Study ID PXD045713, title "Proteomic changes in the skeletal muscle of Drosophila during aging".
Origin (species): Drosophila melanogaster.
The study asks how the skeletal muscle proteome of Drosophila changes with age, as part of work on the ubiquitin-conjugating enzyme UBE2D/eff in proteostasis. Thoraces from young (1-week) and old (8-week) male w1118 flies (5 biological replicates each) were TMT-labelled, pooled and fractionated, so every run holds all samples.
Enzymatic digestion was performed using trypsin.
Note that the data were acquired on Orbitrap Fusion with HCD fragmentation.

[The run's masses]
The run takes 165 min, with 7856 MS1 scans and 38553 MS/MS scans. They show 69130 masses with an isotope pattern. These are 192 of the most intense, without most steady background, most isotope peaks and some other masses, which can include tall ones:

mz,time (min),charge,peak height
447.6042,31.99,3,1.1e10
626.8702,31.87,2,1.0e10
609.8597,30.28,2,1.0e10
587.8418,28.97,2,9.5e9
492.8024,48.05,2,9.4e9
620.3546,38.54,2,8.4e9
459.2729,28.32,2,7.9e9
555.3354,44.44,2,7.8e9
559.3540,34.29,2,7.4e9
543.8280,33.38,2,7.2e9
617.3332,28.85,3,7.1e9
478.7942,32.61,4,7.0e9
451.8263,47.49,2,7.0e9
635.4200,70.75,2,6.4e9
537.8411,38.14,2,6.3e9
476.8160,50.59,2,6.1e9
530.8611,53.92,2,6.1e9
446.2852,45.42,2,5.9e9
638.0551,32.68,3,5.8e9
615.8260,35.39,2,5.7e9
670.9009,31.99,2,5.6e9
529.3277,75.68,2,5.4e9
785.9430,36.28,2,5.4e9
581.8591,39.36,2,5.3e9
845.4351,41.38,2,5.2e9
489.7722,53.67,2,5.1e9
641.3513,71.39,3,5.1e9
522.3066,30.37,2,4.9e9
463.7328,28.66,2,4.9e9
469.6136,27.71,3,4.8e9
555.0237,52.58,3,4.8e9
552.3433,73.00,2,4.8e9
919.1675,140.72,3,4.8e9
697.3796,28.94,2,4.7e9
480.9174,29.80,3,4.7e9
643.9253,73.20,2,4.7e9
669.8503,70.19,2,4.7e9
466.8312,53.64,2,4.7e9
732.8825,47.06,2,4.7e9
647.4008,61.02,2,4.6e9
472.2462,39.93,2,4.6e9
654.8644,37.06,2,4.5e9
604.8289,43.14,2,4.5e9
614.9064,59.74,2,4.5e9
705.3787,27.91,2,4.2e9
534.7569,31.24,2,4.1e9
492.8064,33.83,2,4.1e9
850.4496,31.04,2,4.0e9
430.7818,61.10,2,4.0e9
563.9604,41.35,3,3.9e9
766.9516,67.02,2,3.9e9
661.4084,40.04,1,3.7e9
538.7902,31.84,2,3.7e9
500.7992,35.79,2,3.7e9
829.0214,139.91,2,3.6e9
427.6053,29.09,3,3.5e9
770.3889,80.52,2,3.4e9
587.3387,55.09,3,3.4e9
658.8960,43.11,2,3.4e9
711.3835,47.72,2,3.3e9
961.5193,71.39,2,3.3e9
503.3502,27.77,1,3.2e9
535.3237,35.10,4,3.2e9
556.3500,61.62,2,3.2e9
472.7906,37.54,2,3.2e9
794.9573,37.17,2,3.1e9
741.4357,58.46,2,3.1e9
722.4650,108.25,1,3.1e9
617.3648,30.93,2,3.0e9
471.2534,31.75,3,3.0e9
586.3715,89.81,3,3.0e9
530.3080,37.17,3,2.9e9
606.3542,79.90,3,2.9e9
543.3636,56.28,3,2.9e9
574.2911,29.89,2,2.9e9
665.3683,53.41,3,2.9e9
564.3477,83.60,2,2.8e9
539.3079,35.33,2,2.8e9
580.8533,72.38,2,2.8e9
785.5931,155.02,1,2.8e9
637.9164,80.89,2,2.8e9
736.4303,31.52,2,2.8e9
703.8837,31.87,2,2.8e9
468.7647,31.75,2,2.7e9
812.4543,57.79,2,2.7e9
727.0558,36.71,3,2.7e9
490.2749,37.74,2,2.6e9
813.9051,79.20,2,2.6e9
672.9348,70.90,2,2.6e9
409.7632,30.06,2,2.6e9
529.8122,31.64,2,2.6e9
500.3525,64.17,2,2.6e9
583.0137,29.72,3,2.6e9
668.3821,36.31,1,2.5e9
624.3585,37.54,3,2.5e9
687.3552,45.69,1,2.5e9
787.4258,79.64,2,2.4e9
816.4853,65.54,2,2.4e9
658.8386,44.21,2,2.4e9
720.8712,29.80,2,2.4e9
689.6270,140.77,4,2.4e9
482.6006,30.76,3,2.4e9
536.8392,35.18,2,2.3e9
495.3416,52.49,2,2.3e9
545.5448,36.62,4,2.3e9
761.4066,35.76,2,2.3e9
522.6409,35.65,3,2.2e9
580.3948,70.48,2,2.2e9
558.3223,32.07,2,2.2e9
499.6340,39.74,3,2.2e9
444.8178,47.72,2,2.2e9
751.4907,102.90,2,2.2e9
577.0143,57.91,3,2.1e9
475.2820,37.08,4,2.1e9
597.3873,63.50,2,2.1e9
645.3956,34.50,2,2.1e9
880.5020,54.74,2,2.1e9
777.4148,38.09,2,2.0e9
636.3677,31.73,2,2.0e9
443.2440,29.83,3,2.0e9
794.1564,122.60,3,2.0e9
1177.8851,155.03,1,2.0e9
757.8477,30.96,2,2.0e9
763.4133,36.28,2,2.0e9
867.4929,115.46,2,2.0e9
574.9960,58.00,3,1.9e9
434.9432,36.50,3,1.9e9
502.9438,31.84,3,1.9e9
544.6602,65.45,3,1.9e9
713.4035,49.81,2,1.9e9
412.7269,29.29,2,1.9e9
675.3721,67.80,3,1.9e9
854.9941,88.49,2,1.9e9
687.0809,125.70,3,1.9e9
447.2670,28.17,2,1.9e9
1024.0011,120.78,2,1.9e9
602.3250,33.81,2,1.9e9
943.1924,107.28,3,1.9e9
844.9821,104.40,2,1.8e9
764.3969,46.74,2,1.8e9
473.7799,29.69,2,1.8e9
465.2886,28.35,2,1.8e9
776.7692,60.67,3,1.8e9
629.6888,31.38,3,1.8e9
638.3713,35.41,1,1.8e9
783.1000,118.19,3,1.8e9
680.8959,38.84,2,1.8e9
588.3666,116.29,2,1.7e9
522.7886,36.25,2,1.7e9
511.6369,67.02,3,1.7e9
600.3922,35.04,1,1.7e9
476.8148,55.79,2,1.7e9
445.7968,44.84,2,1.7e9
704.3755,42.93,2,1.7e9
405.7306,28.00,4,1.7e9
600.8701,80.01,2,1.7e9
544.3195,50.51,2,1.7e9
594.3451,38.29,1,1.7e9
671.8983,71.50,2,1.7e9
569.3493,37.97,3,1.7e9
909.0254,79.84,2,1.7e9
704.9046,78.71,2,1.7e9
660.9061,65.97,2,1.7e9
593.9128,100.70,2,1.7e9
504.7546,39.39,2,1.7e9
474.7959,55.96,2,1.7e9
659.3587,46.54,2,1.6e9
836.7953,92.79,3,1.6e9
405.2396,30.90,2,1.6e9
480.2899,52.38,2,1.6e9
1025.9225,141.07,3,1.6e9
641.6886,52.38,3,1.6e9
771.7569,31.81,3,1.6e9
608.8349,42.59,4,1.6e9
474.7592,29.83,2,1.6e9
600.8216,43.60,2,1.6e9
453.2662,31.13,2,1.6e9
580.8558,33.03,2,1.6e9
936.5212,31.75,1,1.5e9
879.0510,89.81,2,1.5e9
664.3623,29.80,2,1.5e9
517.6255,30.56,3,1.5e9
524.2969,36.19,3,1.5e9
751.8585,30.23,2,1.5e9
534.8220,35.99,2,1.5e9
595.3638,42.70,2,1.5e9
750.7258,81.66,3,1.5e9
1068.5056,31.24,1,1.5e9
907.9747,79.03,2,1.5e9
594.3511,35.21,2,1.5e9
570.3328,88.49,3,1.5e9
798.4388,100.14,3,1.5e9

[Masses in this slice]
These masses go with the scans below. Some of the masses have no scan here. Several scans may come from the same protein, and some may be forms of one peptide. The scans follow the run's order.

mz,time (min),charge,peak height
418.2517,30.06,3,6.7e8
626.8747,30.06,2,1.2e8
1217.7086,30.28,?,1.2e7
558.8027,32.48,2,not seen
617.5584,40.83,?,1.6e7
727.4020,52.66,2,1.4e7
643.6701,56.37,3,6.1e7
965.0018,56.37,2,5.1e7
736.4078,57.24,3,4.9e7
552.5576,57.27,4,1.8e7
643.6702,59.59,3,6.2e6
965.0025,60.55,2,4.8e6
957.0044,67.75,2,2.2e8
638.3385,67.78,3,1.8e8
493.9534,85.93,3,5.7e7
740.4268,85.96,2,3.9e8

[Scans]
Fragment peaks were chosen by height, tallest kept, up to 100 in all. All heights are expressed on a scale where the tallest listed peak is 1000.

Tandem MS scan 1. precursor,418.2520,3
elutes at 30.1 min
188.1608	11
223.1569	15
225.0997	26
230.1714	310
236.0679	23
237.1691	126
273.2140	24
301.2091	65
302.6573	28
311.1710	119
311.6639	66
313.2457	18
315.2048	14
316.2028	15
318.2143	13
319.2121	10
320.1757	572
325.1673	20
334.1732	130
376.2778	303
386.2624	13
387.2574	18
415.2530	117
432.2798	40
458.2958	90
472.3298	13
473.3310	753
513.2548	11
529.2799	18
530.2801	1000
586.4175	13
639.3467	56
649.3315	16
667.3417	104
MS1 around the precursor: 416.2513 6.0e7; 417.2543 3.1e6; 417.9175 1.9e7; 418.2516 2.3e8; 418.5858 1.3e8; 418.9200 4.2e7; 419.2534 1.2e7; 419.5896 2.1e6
Top candidate: (+229.16)-ANDHLPK(+229.16) (0.99)
Peak identities:
mz,ion
530.2801,b3
473.3310,y2
230.1714,cleaved tag
376.2778,y1
334.1732,b4++
237.1691,y2++
415.2530,b2
667.3417,b4
301.2091,b1
639.3467,a4
273.2140,a1
325.1673,b4-H2O++
387.2574,a2
649.3315,b4-H2O
586.4175,y3
513.2548,b3-NH3

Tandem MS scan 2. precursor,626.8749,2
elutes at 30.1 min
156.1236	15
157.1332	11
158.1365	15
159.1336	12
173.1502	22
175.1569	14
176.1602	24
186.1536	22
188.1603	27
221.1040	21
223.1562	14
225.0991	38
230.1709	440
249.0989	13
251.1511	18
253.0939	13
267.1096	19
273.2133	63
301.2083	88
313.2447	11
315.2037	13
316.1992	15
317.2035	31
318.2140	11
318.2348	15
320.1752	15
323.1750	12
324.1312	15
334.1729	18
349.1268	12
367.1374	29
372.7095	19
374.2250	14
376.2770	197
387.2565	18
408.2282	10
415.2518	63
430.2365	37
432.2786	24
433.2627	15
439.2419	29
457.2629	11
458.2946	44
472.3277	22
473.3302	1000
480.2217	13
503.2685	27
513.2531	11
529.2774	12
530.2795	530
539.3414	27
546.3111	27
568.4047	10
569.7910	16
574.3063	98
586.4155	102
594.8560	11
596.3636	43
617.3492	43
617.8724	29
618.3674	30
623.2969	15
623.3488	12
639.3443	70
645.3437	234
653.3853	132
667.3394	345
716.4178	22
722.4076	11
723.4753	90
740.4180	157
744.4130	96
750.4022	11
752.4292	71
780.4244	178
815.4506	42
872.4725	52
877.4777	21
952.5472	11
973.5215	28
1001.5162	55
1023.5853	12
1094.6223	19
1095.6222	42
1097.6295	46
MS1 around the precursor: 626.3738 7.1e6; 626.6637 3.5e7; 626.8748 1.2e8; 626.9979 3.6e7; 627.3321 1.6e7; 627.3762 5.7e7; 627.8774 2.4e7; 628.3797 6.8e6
Same neutral mass as scan 1, at another charge and at about the same time. The peaks in common include that scan's b1, b2, b3, b4, b4++, y1, y2 and y3.
Top candidate: (+229.16)-ANDHLPK(+229.16) (0.99)
Peak identities:
mz,ion
473.3302,y2
530.2795,b3
230.1709,cleaved tag
667.3394,b4
376.2770,y1
780.4244,b5
586.4155,y3
723.4753,y4
301.2083,b1
752.4292,a5
639.3443,a4
415.2518,b2
273.2133,a1
225.0991,int DH-CO
430.2365,b6-H2O++
618.3674,parent-NH3++
439.2419,b6++
617.8724,parent-H2O++
367.1374,int NDH
877.4777,b6
334.1729,b4++
387.2565,a2
251.1511,int HL
223.1562,int HL-CO
253.0939,int DH
480.2217,int NDHL
952.5472,y6
513.2531,b3-NH3
568.4047,y3-H2O

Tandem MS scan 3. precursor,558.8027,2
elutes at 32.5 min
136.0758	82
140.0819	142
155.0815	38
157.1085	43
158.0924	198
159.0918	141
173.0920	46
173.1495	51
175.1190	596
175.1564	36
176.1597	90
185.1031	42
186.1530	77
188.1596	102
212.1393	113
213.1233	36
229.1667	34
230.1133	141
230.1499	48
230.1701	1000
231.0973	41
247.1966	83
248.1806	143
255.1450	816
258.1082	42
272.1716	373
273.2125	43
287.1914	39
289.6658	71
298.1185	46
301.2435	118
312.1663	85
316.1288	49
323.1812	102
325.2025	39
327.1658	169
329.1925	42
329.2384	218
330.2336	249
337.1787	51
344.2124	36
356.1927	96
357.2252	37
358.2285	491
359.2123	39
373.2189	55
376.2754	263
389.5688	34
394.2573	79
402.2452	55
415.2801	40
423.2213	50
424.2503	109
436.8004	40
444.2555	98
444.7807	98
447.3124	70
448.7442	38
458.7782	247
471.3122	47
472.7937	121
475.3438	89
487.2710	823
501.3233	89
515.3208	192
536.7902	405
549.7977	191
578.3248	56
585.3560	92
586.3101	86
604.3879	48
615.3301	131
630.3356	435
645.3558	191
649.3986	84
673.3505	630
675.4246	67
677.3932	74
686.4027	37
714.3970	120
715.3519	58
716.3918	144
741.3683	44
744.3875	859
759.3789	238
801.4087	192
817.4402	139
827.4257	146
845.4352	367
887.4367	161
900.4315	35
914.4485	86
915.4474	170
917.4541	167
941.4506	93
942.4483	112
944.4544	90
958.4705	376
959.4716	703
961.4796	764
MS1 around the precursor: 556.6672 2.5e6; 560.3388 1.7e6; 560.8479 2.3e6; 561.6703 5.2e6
Top candidate: (+229.16)-QEWATPR (0.99)
Peak identities:
mz,ion
230.1701,cleaved tag
744.3875,b4
487.2710,b2
255.1450,y2-NH3
673.3505,b3
175.1190,y1
358.2285,b1
630.3356,y5
272.1716,y2
845.4352,b5
330.2336,a1
759.3789,y6
158.0924,y1-NH3
645.3558,a3
549.7977,parent-H2O++
827.4257,b5-H2O
716.3918,a4
159.0918,imm. W
817.4402,a5
444.2555,y4
356.1927,y3-NH3
373.2189,y3
316.1288,int EW
173.0920,int AT
298.1185,int EW-H2O
741.3683,y6-H2O
157.1085,y1-H2O
155.0815,int AT-H2O
Apparently also in the isolation window: (+229.16)-GAINELNR (2+), giving y3 402.2452, b3 471.3122, b4 585.3560, b5 714.3970

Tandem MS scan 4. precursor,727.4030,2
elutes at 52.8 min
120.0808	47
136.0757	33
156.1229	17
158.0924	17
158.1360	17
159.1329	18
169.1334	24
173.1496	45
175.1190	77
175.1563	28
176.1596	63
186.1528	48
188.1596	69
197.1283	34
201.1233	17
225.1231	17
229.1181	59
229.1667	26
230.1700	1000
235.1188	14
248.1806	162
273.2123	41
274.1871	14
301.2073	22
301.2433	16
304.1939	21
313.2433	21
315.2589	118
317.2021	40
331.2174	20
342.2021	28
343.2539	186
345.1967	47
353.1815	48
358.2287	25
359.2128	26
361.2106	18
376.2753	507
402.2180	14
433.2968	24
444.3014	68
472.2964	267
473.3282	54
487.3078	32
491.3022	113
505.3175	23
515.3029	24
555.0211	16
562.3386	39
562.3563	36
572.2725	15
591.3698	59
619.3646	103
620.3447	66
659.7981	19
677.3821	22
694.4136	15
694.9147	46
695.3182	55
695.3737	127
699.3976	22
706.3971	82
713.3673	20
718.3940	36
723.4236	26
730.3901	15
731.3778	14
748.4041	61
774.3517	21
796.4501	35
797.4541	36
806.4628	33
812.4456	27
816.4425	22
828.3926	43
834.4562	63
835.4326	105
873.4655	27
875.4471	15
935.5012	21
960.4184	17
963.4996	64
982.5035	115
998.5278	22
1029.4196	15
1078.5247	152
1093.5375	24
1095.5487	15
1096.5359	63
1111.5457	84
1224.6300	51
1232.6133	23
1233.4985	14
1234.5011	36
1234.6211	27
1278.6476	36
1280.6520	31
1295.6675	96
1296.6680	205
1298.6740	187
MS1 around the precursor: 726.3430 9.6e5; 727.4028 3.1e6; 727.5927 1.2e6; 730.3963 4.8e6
Top candidate: (+229.16)-LEFSQEDK(+229.16) (0.99)
Peak identities:
mz,ion
230.1700,cleaved tag
376.2753,y1
472.2964,b2
343.2539,b1
1078.5247,b7
315.2589,a1
982.5035,y6
491.3022,y2
835.4326,y5
619.3646,b3
1111.5457,y7
706.3971,b4
444.3014,a2
620.3447,y3
963.4996,b6
834.4562,b5
748.4041,y4
591.3698,a3
120.0808,imm. F
718.3940,parent-H2O++
806.4628,a5
1093.5375,y7-H2O
816.4425,b5-H2O
935.5012,a6
730.3901,y4-H2O
731.3778,y4-NH3

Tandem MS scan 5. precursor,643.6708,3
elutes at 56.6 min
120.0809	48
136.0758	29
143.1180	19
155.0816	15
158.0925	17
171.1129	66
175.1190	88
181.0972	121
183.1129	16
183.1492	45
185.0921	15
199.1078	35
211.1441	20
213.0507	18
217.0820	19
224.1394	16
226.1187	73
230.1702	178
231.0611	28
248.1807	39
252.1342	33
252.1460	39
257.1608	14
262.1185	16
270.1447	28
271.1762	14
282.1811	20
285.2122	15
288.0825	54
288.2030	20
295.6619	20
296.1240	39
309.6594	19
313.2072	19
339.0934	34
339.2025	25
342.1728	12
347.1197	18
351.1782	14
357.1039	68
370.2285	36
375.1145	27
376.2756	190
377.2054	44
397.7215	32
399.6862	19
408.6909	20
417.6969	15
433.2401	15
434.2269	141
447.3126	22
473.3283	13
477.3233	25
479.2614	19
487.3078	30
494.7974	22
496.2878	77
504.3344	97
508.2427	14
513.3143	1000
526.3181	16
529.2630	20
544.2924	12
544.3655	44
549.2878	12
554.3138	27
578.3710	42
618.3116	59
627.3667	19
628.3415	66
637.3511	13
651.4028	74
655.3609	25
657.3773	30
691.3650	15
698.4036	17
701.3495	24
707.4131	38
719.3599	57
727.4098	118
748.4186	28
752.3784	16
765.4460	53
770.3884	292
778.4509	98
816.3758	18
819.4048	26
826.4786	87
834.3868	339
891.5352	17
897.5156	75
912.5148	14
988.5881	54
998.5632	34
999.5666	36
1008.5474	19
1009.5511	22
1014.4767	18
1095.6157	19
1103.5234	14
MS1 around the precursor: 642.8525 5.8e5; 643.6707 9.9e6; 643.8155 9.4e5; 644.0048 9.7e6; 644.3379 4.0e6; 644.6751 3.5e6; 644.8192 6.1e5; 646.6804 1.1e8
Top candidate: (+229.16)-M(+15.99)GPSTDPTAVVDPQLR (0.99)
Peak identities:
mz,ion
513.3143,y4
834.3868,b6
770.3884,b6-CH4SO
230.1702,cleaved tag
434.2269,b2
181.0972,int PT-H2O
727.4098,y6
175.1190,y1
826.4786,y7
496.2878,y4-NH3
897.5156,y8
226.1187,int PQ
628.3415,y5
171.1129,int AV
618.3116,b4
719.3599,b5
377.2054,b1
999.5666,y9 13C
370.2285,b2-CH4SO
199.1078,int PT
998.5632,y9
252.1342,int PTA-H2O
270.1447,int PTA
554.3138,b4-CH4SO
655.3609,b5-CH4SO
339.2025,int PQL
701.3495,b5-H2O
288.2030,y2
143.1180,int AV-CO
217.0820,int TD
1095.6157,y10
1014.4767,b8-H2O
816.3758,b6-H2O
158.0925,y1-NH3
155.0816,int GP
185.0921,int PS
691.3650,a5
1103.5234,b9
271.1762,y2-NH3
257.1608,y4++

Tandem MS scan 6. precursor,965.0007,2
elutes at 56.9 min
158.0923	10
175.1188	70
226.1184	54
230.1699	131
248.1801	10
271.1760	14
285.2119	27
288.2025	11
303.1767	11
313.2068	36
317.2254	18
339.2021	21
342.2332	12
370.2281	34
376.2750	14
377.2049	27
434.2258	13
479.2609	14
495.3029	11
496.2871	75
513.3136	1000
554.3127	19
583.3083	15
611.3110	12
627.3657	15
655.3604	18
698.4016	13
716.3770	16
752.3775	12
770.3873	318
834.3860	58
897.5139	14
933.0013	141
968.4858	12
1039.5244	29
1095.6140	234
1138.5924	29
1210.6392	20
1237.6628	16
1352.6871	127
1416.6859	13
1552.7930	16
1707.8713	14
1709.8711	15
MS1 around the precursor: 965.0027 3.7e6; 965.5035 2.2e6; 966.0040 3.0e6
The same neutral mass as scan 5, in a different charge state and at about the same time. Recurring here: that scan's b1, b2, b6, y1, y2, y4, y8 and y10.
Top candidate: (+229.16)-M(+15.99)GPSTDPTAVVDPQLR (0.99)
Peak identities:
mz,ion
513.3136,y4
770.3873,b6-CH4SO
1095.6140,y10
933.0013,parent-CH4SO++
230.1699,cleaved tag
1352.6871,b12-CH4SO
496.2871,y4-NH3
175.1188,y1
834.3860,b6
226.1184,int PQ
370.2281,b2-CH4SO
1039.5244,b9-CH4SO
1138.5924,b10-CH4SO
377.2049,b1
339.2021,int PQL
1210.6392,y11
554.3127,b4-CH4SO
655.3604,b5-CH4SO
1552.7930,y15
1237.6628,b11-CH4SO
583.3083,int PTAVVD
897.5139,y8
271.1760,y2-NH3
1416.6859,b12
434.2258,b2
968.4858,b8-CH4SO
611.3110,y5-NH3
288.2025,y2
495.3029,y4-H2O
158.0923,y1-NH3

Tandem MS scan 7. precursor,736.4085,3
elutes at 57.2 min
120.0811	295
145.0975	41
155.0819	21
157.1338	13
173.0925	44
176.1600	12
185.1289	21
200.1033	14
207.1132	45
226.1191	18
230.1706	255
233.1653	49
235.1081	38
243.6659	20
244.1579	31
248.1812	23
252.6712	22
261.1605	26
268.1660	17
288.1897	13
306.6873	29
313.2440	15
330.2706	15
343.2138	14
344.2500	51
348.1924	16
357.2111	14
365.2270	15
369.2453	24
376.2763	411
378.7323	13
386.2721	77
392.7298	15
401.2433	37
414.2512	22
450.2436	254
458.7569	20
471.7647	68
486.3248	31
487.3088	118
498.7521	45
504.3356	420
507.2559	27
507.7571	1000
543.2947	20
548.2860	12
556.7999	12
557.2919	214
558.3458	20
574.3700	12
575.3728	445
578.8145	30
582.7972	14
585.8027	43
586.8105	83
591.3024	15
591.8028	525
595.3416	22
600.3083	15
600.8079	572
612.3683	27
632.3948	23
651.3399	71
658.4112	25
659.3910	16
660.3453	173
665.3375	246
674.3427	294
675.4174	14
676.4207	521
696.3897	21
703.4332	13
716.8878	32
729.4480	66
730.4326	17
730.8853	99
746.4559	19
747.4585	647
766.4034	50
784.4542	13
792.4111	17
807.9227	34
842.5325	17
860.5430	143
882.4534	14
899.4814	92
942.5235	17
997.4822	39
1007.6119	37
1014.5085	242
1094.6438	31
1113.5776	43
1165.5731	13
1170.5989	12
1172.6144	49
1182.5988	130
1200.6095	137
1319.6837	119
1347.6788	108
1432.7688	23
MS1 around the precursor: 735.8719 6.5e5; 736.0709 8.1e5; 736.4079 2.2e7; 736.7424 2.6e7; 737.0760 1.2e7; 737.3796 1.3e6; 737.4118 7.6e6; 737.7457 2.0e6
Top candidate: (+229.16)-RPETADDVSFIATAQK(+229.16) (0.99)
Peak identities:
mz,ion
507.7571,b7++
747.4585,y5
600.8079,b9++
591.8028,b9-H2O++
676.4207,y4
575.3728,y3
504.3356,y2
376.2763,y1
120.0811,imm. F
674.3427,b10++
230.1706,cleaved tag
450.2436,b6++
665.3375,b10-H2O++
1014.5085,b7
557.2919,b8++
860.5430,y6
1200.6095,b9
1182.5988,b9-H2O
1319.6837,a10
487.3088,y2-NH3
1347.6788,b10
730.8853,b11++
899.4814,b6
386.2721,b1
729.4480,y5-H2O
766.4034,b12++
1172.6144,a9
233.1653,int FI-CO
498.7521,b7-H2O++
207.1132,int SF-CO
173.0925,int TA
1113.5776,b8
145.0975,int TA-CO
997.4822,b7-NH3
235.1081,int SF
1007.6119,y7
807.9227,b13-H2O++
486.3248,y2-H2O
244.1579,y2-NH3++
1094.6438,y8
306.6873,b3++
612.3683,b3
261.1605,int FI
658.4112,y4-H2O
595.3416,b3-NH3
252.6712,y2++
155.0819,int TA-H2O
185.1289,int IA
696.3897,b4-NH3
558.3458,y3-NH3
842.5325,y6-H2O
730.4326,y5-NH3
659.3910,y4-NH3
348.1924,int SFI
365.2270,y5-H2O++
392.7298,b5++
882.4534,b6-NH3
357.2111,b4++
200.1033,int AQ
157.1338,int IA-CO
288.1897,y3++
784.4542,b5
548.2860,b8-H2O++

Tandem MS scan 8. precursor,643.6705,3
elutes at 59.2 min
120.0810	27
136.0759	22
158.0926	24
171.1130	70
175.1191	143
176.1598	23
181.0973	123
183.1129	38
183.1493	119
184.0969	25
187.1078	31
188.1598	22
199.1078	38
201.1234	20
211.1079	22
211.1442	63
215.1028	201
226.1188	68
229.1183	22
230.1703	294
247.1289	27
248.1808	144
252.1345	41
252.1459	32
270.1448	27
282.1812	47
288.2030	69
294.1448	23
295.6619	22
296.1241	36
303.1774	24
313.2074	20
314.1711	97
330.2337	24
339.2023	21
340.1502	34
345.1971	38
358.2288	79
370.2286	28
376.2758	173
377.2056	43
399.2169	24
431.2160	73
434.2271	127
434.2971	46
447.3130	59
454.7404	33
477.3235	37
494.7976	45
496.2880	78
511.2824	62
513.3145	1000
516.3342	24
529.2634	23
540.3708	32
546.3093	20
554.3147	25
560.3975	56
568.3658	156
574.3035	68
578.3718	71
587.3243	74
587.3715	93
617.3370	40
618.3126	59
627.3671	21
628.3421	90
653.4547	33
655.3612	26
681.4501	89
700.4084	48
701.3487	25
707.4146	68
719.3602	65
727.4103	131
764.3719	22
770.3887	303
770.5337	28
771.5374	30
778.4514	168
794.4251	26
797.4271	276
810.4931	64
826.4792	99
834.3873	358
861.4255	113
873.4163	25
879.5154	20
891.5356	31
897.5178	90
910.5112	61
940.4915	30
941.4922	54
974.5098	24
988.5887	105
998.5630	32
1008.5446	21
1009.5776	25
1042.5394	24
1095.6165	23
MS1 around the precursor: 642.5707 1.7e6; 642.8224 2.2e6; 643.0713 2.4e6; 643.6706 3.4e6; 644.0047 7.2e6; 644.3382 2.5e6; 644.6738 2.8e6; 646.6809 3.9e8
Same precursor as scan 5, but 3 min later. The peaks in common include that scan's y2, y4, y5, y6, y7, y8, y9 and y10.
Top candidate: (+229.16)-M(+15.99)GPSTDPTAVVDPQLR (0.99)
Peak identities:
mz,ion
513.3145,y4
834.3873,b6
770.3887,b6-CH4SO
230.1703,cleaved tag
175.1191,y1
727.4103,y6
434.2271,b2
826.4792,y7
314.1711,int VVD
897.5178,y8
628.3421,y5
496.2880,y4-NH3
288.2030,y2
719.3602,b5
618.3126,b4
377.2056,b1
252.1345,int PTA-H2O
998.5630,y9
370.2286,b2-CH4SO
270.1448,int PTA
655.3612,b5-CH4SO
554.3147,b4-CH4SO
701.3487,b5-H2O
158.0926,y1-NH3
1095.6165,y10
339.2023,int PQL

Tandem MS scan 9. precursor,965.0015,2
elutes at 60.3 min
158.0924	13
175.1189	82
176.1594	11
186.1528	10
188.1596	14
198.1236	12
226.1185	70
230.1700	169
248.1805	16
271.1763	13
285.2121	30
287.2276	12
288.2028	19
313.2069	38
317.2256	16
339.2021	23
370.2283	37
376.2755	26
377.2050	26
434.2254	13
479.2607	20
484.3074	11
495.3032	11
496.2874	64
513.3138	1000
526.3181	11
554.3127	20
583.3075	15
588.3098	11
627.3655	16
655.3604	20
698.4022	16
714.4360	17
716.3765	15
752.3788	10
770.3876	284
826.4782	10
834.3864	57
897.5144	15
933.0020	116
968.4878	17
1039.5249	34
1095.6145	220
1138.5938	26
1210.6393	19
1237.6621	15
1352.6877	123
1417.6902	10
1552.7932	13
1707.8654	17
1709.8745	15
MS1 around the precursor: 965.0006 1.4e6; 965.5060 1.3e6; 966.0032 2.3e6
The same neutral mass as scan 8, at another charge. The peaks in common include scan 8's b2, b6, y1, y2, y4, y7, y8 and y10.
Top candidate: (+229.16)-M(+15.99)GPSTDPTAVVDPQLR (0.99)
Peak identities:
mz,ion
513.3138,y4
770.3876,b6-CH4SO
1095.6145,y10
230.1700,cleaved tag
1352.6877,b12-CH4SO
933.0020,parent-CH4SO++
175.1189,y1
226.1185,int PQ
496.2874,y4-NH3
834.3864,b6
370.2283,b2-CH4SO
1039.5249,b9-CH4SO
1138.5938,b10-CH4SO
377.2050,b1
339.2021,int PQL
554.3127,b4-CH4SO
655.3604,b5-CH4SO
1210.6393,y11
288.2028,y2
968.4878,b8-CH4SO
583.3075,int PTAVVD
897.5144,y8
1237.6621,b11-CH4SO
1552.7932,y15
434.2254,b2
158.0924,y1-NH3
271.1763,y2-NH3
198.1236,int PQ-CO
495.3032,y4-H2O
826.4782,y7

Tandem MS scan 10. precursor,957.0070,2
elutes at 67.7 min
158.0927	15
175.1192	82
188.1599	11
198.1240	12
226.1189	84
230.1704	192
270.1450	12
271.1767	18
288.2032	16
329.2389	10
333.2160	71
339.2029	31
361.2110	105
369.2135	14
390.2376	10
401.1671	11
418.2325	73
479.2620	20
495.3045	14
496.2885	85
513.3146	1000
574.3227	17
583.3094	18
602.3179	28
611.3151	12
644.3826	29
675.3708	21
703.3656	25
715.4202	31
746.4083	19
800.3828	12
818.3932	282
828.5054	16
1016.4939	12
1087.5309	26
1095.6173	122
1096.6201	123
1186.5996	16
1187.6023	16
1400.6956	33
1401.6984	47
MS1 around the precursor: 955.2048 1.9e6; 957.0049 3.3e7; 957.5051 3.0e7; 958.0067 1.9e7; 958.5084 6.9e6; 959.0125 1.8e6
Relative to scan 6, the neutral mass is about 15.99 Da lighter. Recurring here: scan 6's y1, y2, y4 and y10. Shifted by that mass: scan 6's b1 to 361.2110, b2 to 418.2325, b6 to 818.3932, b12 to 1400.6956.
Top candidate: (+229.16)-MGPSTDPTAVVDPQLR (0.99)
Peak identities:
mz,ion
513.3146,y4
818.3932,b6
230.1704,cleaved tag
1096.6201,y10 13C
1095.6173,y10
361.2110,b1
496.2885,y4-NH3
226.1189,int PQ
175.1192,y1
418.2325,b2
333.2160,a1
1401.6984,b12 13C
1400.6956,b12
339.2029,int PQL
602.3179,b4
1087.5309,b9
703.3656,b5
675.3708,a5
583.3094,int PTAVVD
271.1767,y2-NH3
574.3227,a4
1187.6023,b10 13C
1186.5996,b10
288.2032,y2
158.0927,y1-NH3
369.2135,int PTAV
495.3045,y4-H2O
1016.4939,b8
611.3151,y5-NH3
198.1240,int PQ-CO
800.3828,b6-H2O
270.1450,int PTA
401.1671,int PSTD
390.2376,a2

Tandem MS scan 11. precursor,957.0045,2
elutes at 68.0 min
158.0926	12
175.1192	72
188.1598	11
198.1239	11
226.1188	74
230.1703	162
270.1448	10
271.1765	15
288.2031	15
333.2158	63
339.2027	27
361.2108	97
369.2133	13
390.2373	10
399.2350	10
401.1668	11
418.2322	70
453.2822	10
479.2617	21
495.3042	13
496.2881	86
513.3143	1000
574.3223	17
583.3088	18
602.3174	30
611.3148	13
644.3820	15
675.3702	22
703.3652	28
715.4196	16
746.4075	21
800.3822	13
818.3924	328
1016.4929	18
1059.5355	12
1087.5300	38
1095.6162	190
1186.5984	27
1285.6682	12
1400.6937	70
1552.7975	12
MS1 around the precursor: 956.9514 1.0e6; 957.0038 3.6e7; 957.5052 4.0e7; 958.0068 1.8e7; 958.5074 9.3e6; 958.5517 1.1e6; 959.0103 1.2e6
Same precursor as scan 10 and at about the same time. Shared peaks include scan 10's b8, b9, b10, b12, y1, y2, y4 and y10.
Top candidate: (+229.16)-MGPSTDPTAVVDPQLR (0.99)
Peak identities:
mz,ion
513.3143,y4
818.3924,b6
1095.6162,y10
230.1703,cleaved tag
361.2108,b1
496.2881,y4-NH3
226.1188,int PQ
175.1192,y1
1400.6937,b12
418.2322,b2
333.2158,a1
1087.5300,b9
602.3174,b4
703.3652,b5
339.2027,int PQL
1186.5984,b10
675.3702,a5
1016.4929,b8
583.3088,int PTAVVD
574.3223,a4
271.1765,y2-NH3
288.2031,y2
495.3042,y4-H2O
369.2133,int PTAV
800.3822,b6-H2O
611.3148,y5-NH3
1285.6682,b11
158.0926,y1-NH3
1059.5355,a9
1552.7975,y15
401.1668,int PSTD
198.1239,int PQ-CO
390.2373,a2
399.2350,y3-NH3
270.1448,int PTA

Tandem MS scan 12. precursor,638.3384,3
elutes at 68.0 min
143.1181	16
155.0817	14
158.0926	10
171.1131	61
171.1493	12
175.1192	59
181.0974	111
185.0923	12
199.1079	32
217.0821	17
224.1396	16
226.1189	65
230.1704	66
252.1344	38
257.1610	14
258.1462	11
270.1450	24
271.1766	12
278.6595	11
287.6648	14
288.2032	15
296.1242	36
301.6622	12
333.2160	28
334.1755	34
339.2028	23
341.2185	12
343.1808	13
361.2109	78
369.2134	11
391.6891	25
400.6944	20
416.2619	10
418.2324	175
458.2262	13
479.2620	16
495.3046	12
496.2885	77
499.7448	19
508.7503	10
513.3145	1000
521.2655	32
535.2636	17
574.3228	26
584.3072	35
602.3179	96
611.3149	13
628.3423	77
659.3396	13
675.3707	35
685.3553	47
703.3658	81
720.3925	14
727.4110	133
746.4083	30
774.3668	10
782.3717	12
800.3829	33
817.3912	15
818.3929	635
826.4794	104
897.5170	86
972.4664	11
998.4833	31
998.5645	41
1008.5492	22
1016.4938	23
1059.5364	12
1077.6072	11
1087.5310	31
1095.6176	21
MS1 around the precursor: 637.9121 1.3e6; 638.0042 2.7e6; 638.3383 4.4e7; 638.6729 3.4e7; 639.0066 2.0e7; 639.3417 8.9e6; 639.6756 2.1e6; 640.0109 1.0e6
The same neutral mass as scan 11, at another charge and at about the same time. Recurring here: scan 11's b5, b6, b8, b9, y1, y2, y4 and y10.
Top candidate: (+229.16)-MGPSTDPTAVVDPQLR (0.99)
Peak identities:
mz,ion
513.3145,y4
818.3929,b6
418.2324,b2
727.4110,y6
181.0974,int PT-H2O
826.4794,y7
602.3179,b4
897.5170,y8
703.3658,b5
361.2109,b1
496.2885,y4-NH3
628.3423,y5
230.1704,cleaved tag
226.1189,int PQ
171.1131,int AV
175.1192,y1
685.3553,b5-H2O
998.5645,y9
252.1344,int PTA-H2O
675.3707,a5
584.3072,b4-H2O
800.3829,b6-H2O
199.1079,int PT
1087.5310,b9
998.4833,b8-H2O
333.2160,a1
574.3228,a4
270.1450,int PTA
339.2028,int PQL
1016.4938,b8
1095.6176,y10
217.0821,int TD
143.1181,int AV-CO
288.2032,y2
257.1610,y4++
155.0817,int GP
611.3149,y5-NH3
495.3046,y4-H2O
185.0923,int PS
271.1766,y2-NH3
1059.5364,a9
1077.6072,y10-H2O
369.2134,int PTAV
416.2619,y3
158.0926,y1-NH3

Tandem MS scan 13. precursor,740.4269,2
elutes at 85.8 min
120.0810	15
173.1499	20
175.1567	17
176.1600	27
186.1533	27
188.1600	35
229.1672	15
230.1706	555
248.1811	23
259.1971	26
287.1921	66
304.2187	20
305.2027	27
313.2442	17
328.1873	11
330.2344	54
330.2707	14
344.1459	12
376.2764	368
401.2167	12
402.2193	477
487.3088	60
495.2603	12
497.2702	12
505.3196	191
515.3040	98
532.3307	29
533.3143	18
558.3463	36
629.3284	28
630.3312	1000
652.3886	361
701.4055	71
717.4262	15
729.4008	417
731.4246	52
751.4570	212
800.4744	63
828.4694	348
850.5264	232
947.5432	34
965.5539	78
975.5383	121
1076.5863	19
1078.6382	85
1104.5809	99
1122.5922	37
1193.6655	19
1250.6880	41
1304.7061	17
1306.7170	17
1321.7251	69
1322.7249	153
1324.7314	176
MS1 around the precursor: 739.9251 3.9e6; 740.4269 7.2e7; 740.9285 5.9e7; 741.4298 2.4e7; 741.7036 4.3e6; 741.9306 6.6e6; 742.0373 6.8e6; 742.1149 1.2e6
Top candidate: (+229.16)-GDLDVVFEK(+229.16) (0.99)
Peak identities:
mz,ion
630.3312,b4
230.1706,cleaved tag
402.2193,b2
729.4008,b5
376.2764,y1
652.3886,y3
828.4694,b6
850.5264,y5
751.4570,y4
505.3196,y2
975.5383,b7
1104.5809,b8
515.3040,b3
1078.6382,y7
965.5539,y6
701.4055,a5
287.1921,b1
800.4744,a6
487.3088,a3
731.4246,parent-H2O++
947.5432,y6-H2O
259.1971,a1
1076.5863,a8
1193.6655,y8
120.0810,imm. F
344.1459,int DLD
328.1873,int LDV

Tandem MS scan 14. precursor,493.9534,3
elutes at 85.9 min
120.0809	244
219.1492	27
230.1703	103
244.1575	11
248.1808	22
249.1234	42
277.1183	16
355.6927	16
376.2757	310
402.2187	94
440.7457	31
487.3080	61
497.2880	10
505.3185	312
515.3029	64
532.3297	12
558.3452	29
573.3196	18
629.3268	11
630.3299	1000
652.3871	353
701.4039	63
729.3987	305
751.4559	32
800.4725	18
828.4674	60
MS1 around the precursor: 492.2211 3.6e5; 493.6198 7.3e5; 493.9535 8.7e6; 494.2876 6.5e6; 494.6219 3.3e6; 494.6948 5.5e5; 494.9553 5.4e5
The same neutral mass as scan 13, in a different charge state and at about the same time. The peaks in common include that scan's b3, b4, b5, b6, y1, y2, y3 and y4.
Top candidate: (+229.16)-GDLDVVFEK(+229.16) (0.99)
Peak identities:
mz,ion
630.3299,b4
652.3871,y3
505.3185,y2
376.2757,y1
729.3987,b5
120.0809,imm. F
230.1703,cleaved tag
402.2187,b2
515.3029,b3
701.4039,a5
487.3080,a3
828.4674,b6
249.1234,int FE-CO
751.4559,y4
800.4725,a6
277.1183,int FE
244.1575,y2-H2O++
497.2880,b3-H2O

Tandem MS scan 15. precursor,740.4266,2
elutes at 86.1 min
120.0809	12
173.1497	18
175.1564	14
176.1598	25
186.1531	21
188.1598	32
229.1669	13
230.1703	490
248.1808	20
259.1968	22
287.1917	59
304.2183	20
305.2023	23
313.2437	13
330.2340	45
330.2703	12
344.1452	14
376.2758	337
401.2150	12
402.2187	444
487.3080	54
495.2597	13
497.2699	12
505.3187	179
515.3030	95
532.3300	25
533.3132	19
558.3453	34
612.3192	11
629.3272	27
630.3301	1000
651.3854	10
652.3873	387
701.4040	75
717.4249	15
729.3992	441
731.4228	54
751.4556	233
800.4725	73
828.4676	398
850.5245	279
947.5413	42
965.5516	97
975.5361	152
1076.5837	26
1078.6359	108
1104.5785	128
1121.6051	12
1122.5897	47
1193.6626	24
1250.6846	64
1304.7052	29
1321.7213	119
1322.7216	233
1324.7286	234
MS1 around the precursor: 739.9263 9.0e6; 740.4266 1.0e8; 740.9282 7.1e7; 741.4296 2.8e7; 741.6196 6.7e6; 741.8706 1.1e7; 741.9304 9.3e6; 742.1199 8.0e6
The same neutral mass as scan 14, at another charge and at about the same time. Shared peaks include that scan's b3, b4, b5, b6, y1, y2, y3 and y4.
Top candidate: (+229.16)-GDLDVVFEK(+229.16) (0.99)
Peak identities:
mz,ion
630.3301,b4
230.1703,cleaved tag
402.2187,b2
729.3992,b5
828.4676,b6
652.3873,y3
376.2758,y1
850.5245,y5
751.4556,y4
505.3187,y2
975.5361,b7
1104.5785,b8
1078.6359,y7
965.5516,y6
515.3030,b3
701.4040,a5
800.4725,a6
287.1917,b1
487.3080,a3
731.4228,parent-H2O++
947.5413,y6-H2O
1076.5837,a8
1193.6626,y8
259.1968,a1
344.1452,int DLD
120.0809,imm. F
612.3192,b4-H2O

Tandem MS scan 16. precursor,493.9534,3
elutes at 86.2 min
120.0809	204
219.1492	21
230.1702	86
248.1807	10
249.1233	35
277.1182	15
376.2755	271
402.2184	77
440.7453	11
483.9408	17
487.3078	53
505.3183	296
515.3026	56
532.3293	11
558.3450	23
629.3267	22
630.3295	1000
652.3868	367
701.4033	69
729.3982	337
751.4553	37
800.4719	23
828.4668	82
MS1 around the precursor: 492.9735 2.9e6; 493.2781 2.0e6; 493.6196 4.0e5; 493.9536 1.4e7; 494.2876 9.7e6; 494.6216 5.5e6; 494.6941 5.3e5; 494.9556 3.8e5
Same precursor as scan 14 and at about the same time. Shared peaks include that scan's b3, b4, b5, b6, y1, y2, y3 and y4.
Top candidate: (+229.16)-GDLDVVFEK(+229.16) (0.99)
Peak identities:
mz,ion
630.3295,b4
652.3868,y3
729.3982,b5
505.3183,y2
376.2755,y1
120.0809,imm. F
230.1702,cleaved tag
828.4668,b6
402.2184,b2
701.4033,a5
515.3026,b3
487.3078,a3
751.4553,y4
249.1233,int FE-CO
800.4719,a6
277.1182,int FE

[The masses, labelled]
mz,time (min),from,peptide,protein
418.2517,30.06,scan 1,(+229.16)-ANDHLPK(+229.16),EG:103E12.2
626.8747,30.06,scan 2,(+229.16)-ANDHLPK(+229.16),EG:103E12.2
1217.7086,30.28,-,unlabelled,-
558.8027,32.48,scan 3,(+229.16)-QEWATPR,Capr
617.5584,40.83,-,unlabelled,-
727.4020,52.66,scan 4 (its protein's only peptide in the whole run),(+229.16)-LEFSQEDK(+229.16),mip40 (rests on one peptide)
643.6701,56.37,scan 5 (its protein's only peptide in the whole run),(+229.16)-M(+15.99)GPSTDPTAVVDPQLR,GH11762p (Q9VY05) (rests on one peptide)
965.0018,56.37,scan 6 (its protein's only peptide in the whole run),(+229.16)-M(+15.99)GPSTDPTAVVDPQLR,GH11762p (Q9VY05) (rests on one peptide)
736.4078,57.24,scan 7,(+229.16)-RPETADDVSFIATAQK(+229.16),Capr
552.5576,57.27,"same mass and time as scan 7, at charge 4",(+229.16)-RPETADDVSFIATAQK(+229.16),Capr
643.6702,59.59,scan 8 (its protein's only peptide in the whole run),(+229.16)-M(+15.99)GPSTDPTAVVDPQLR,GH11762p (Q9VY05) (rests on one peptide)
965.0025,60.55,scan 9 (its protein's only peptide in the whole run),(+229.16)-M(+15.99)GPSTDPTAVVDPQLR,GH11762p (Q9VY05) (rests on one peptide)
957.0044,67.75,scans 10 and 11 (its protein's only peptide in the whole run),(+229.16)-MGPSTDPTAVVDPQLR,GH11762p (Q9VY05) (rests on one peptide)
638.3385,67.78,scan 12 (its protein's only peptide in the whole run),(+229.16)-MGPSTDPTAVVDPQLR,GH11762p (Q9VY05) (rests on one peptide)
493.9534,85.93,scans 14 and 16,(+229.16)-GDLDVVFEK(+229.16),EG:103E12.2
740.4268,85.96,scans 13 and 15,(+229.16)-GDLDVVFEK(+229.16),EG:103E12.2

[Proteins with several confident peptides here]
- Scans 1, 2, 13, 14, 15 and 16: 2 peptides of EG:103E12.2 protein (EG:103E12.2, Q9NF33). These scans cover residues 71-77 and 120-128 of its 319 residues.
- Scans 3 and 7: 2 peptides of Caprin homolog (Capr, Q9I7D3). These scans cover residues 252-267 and 768-774 of its 961 residues.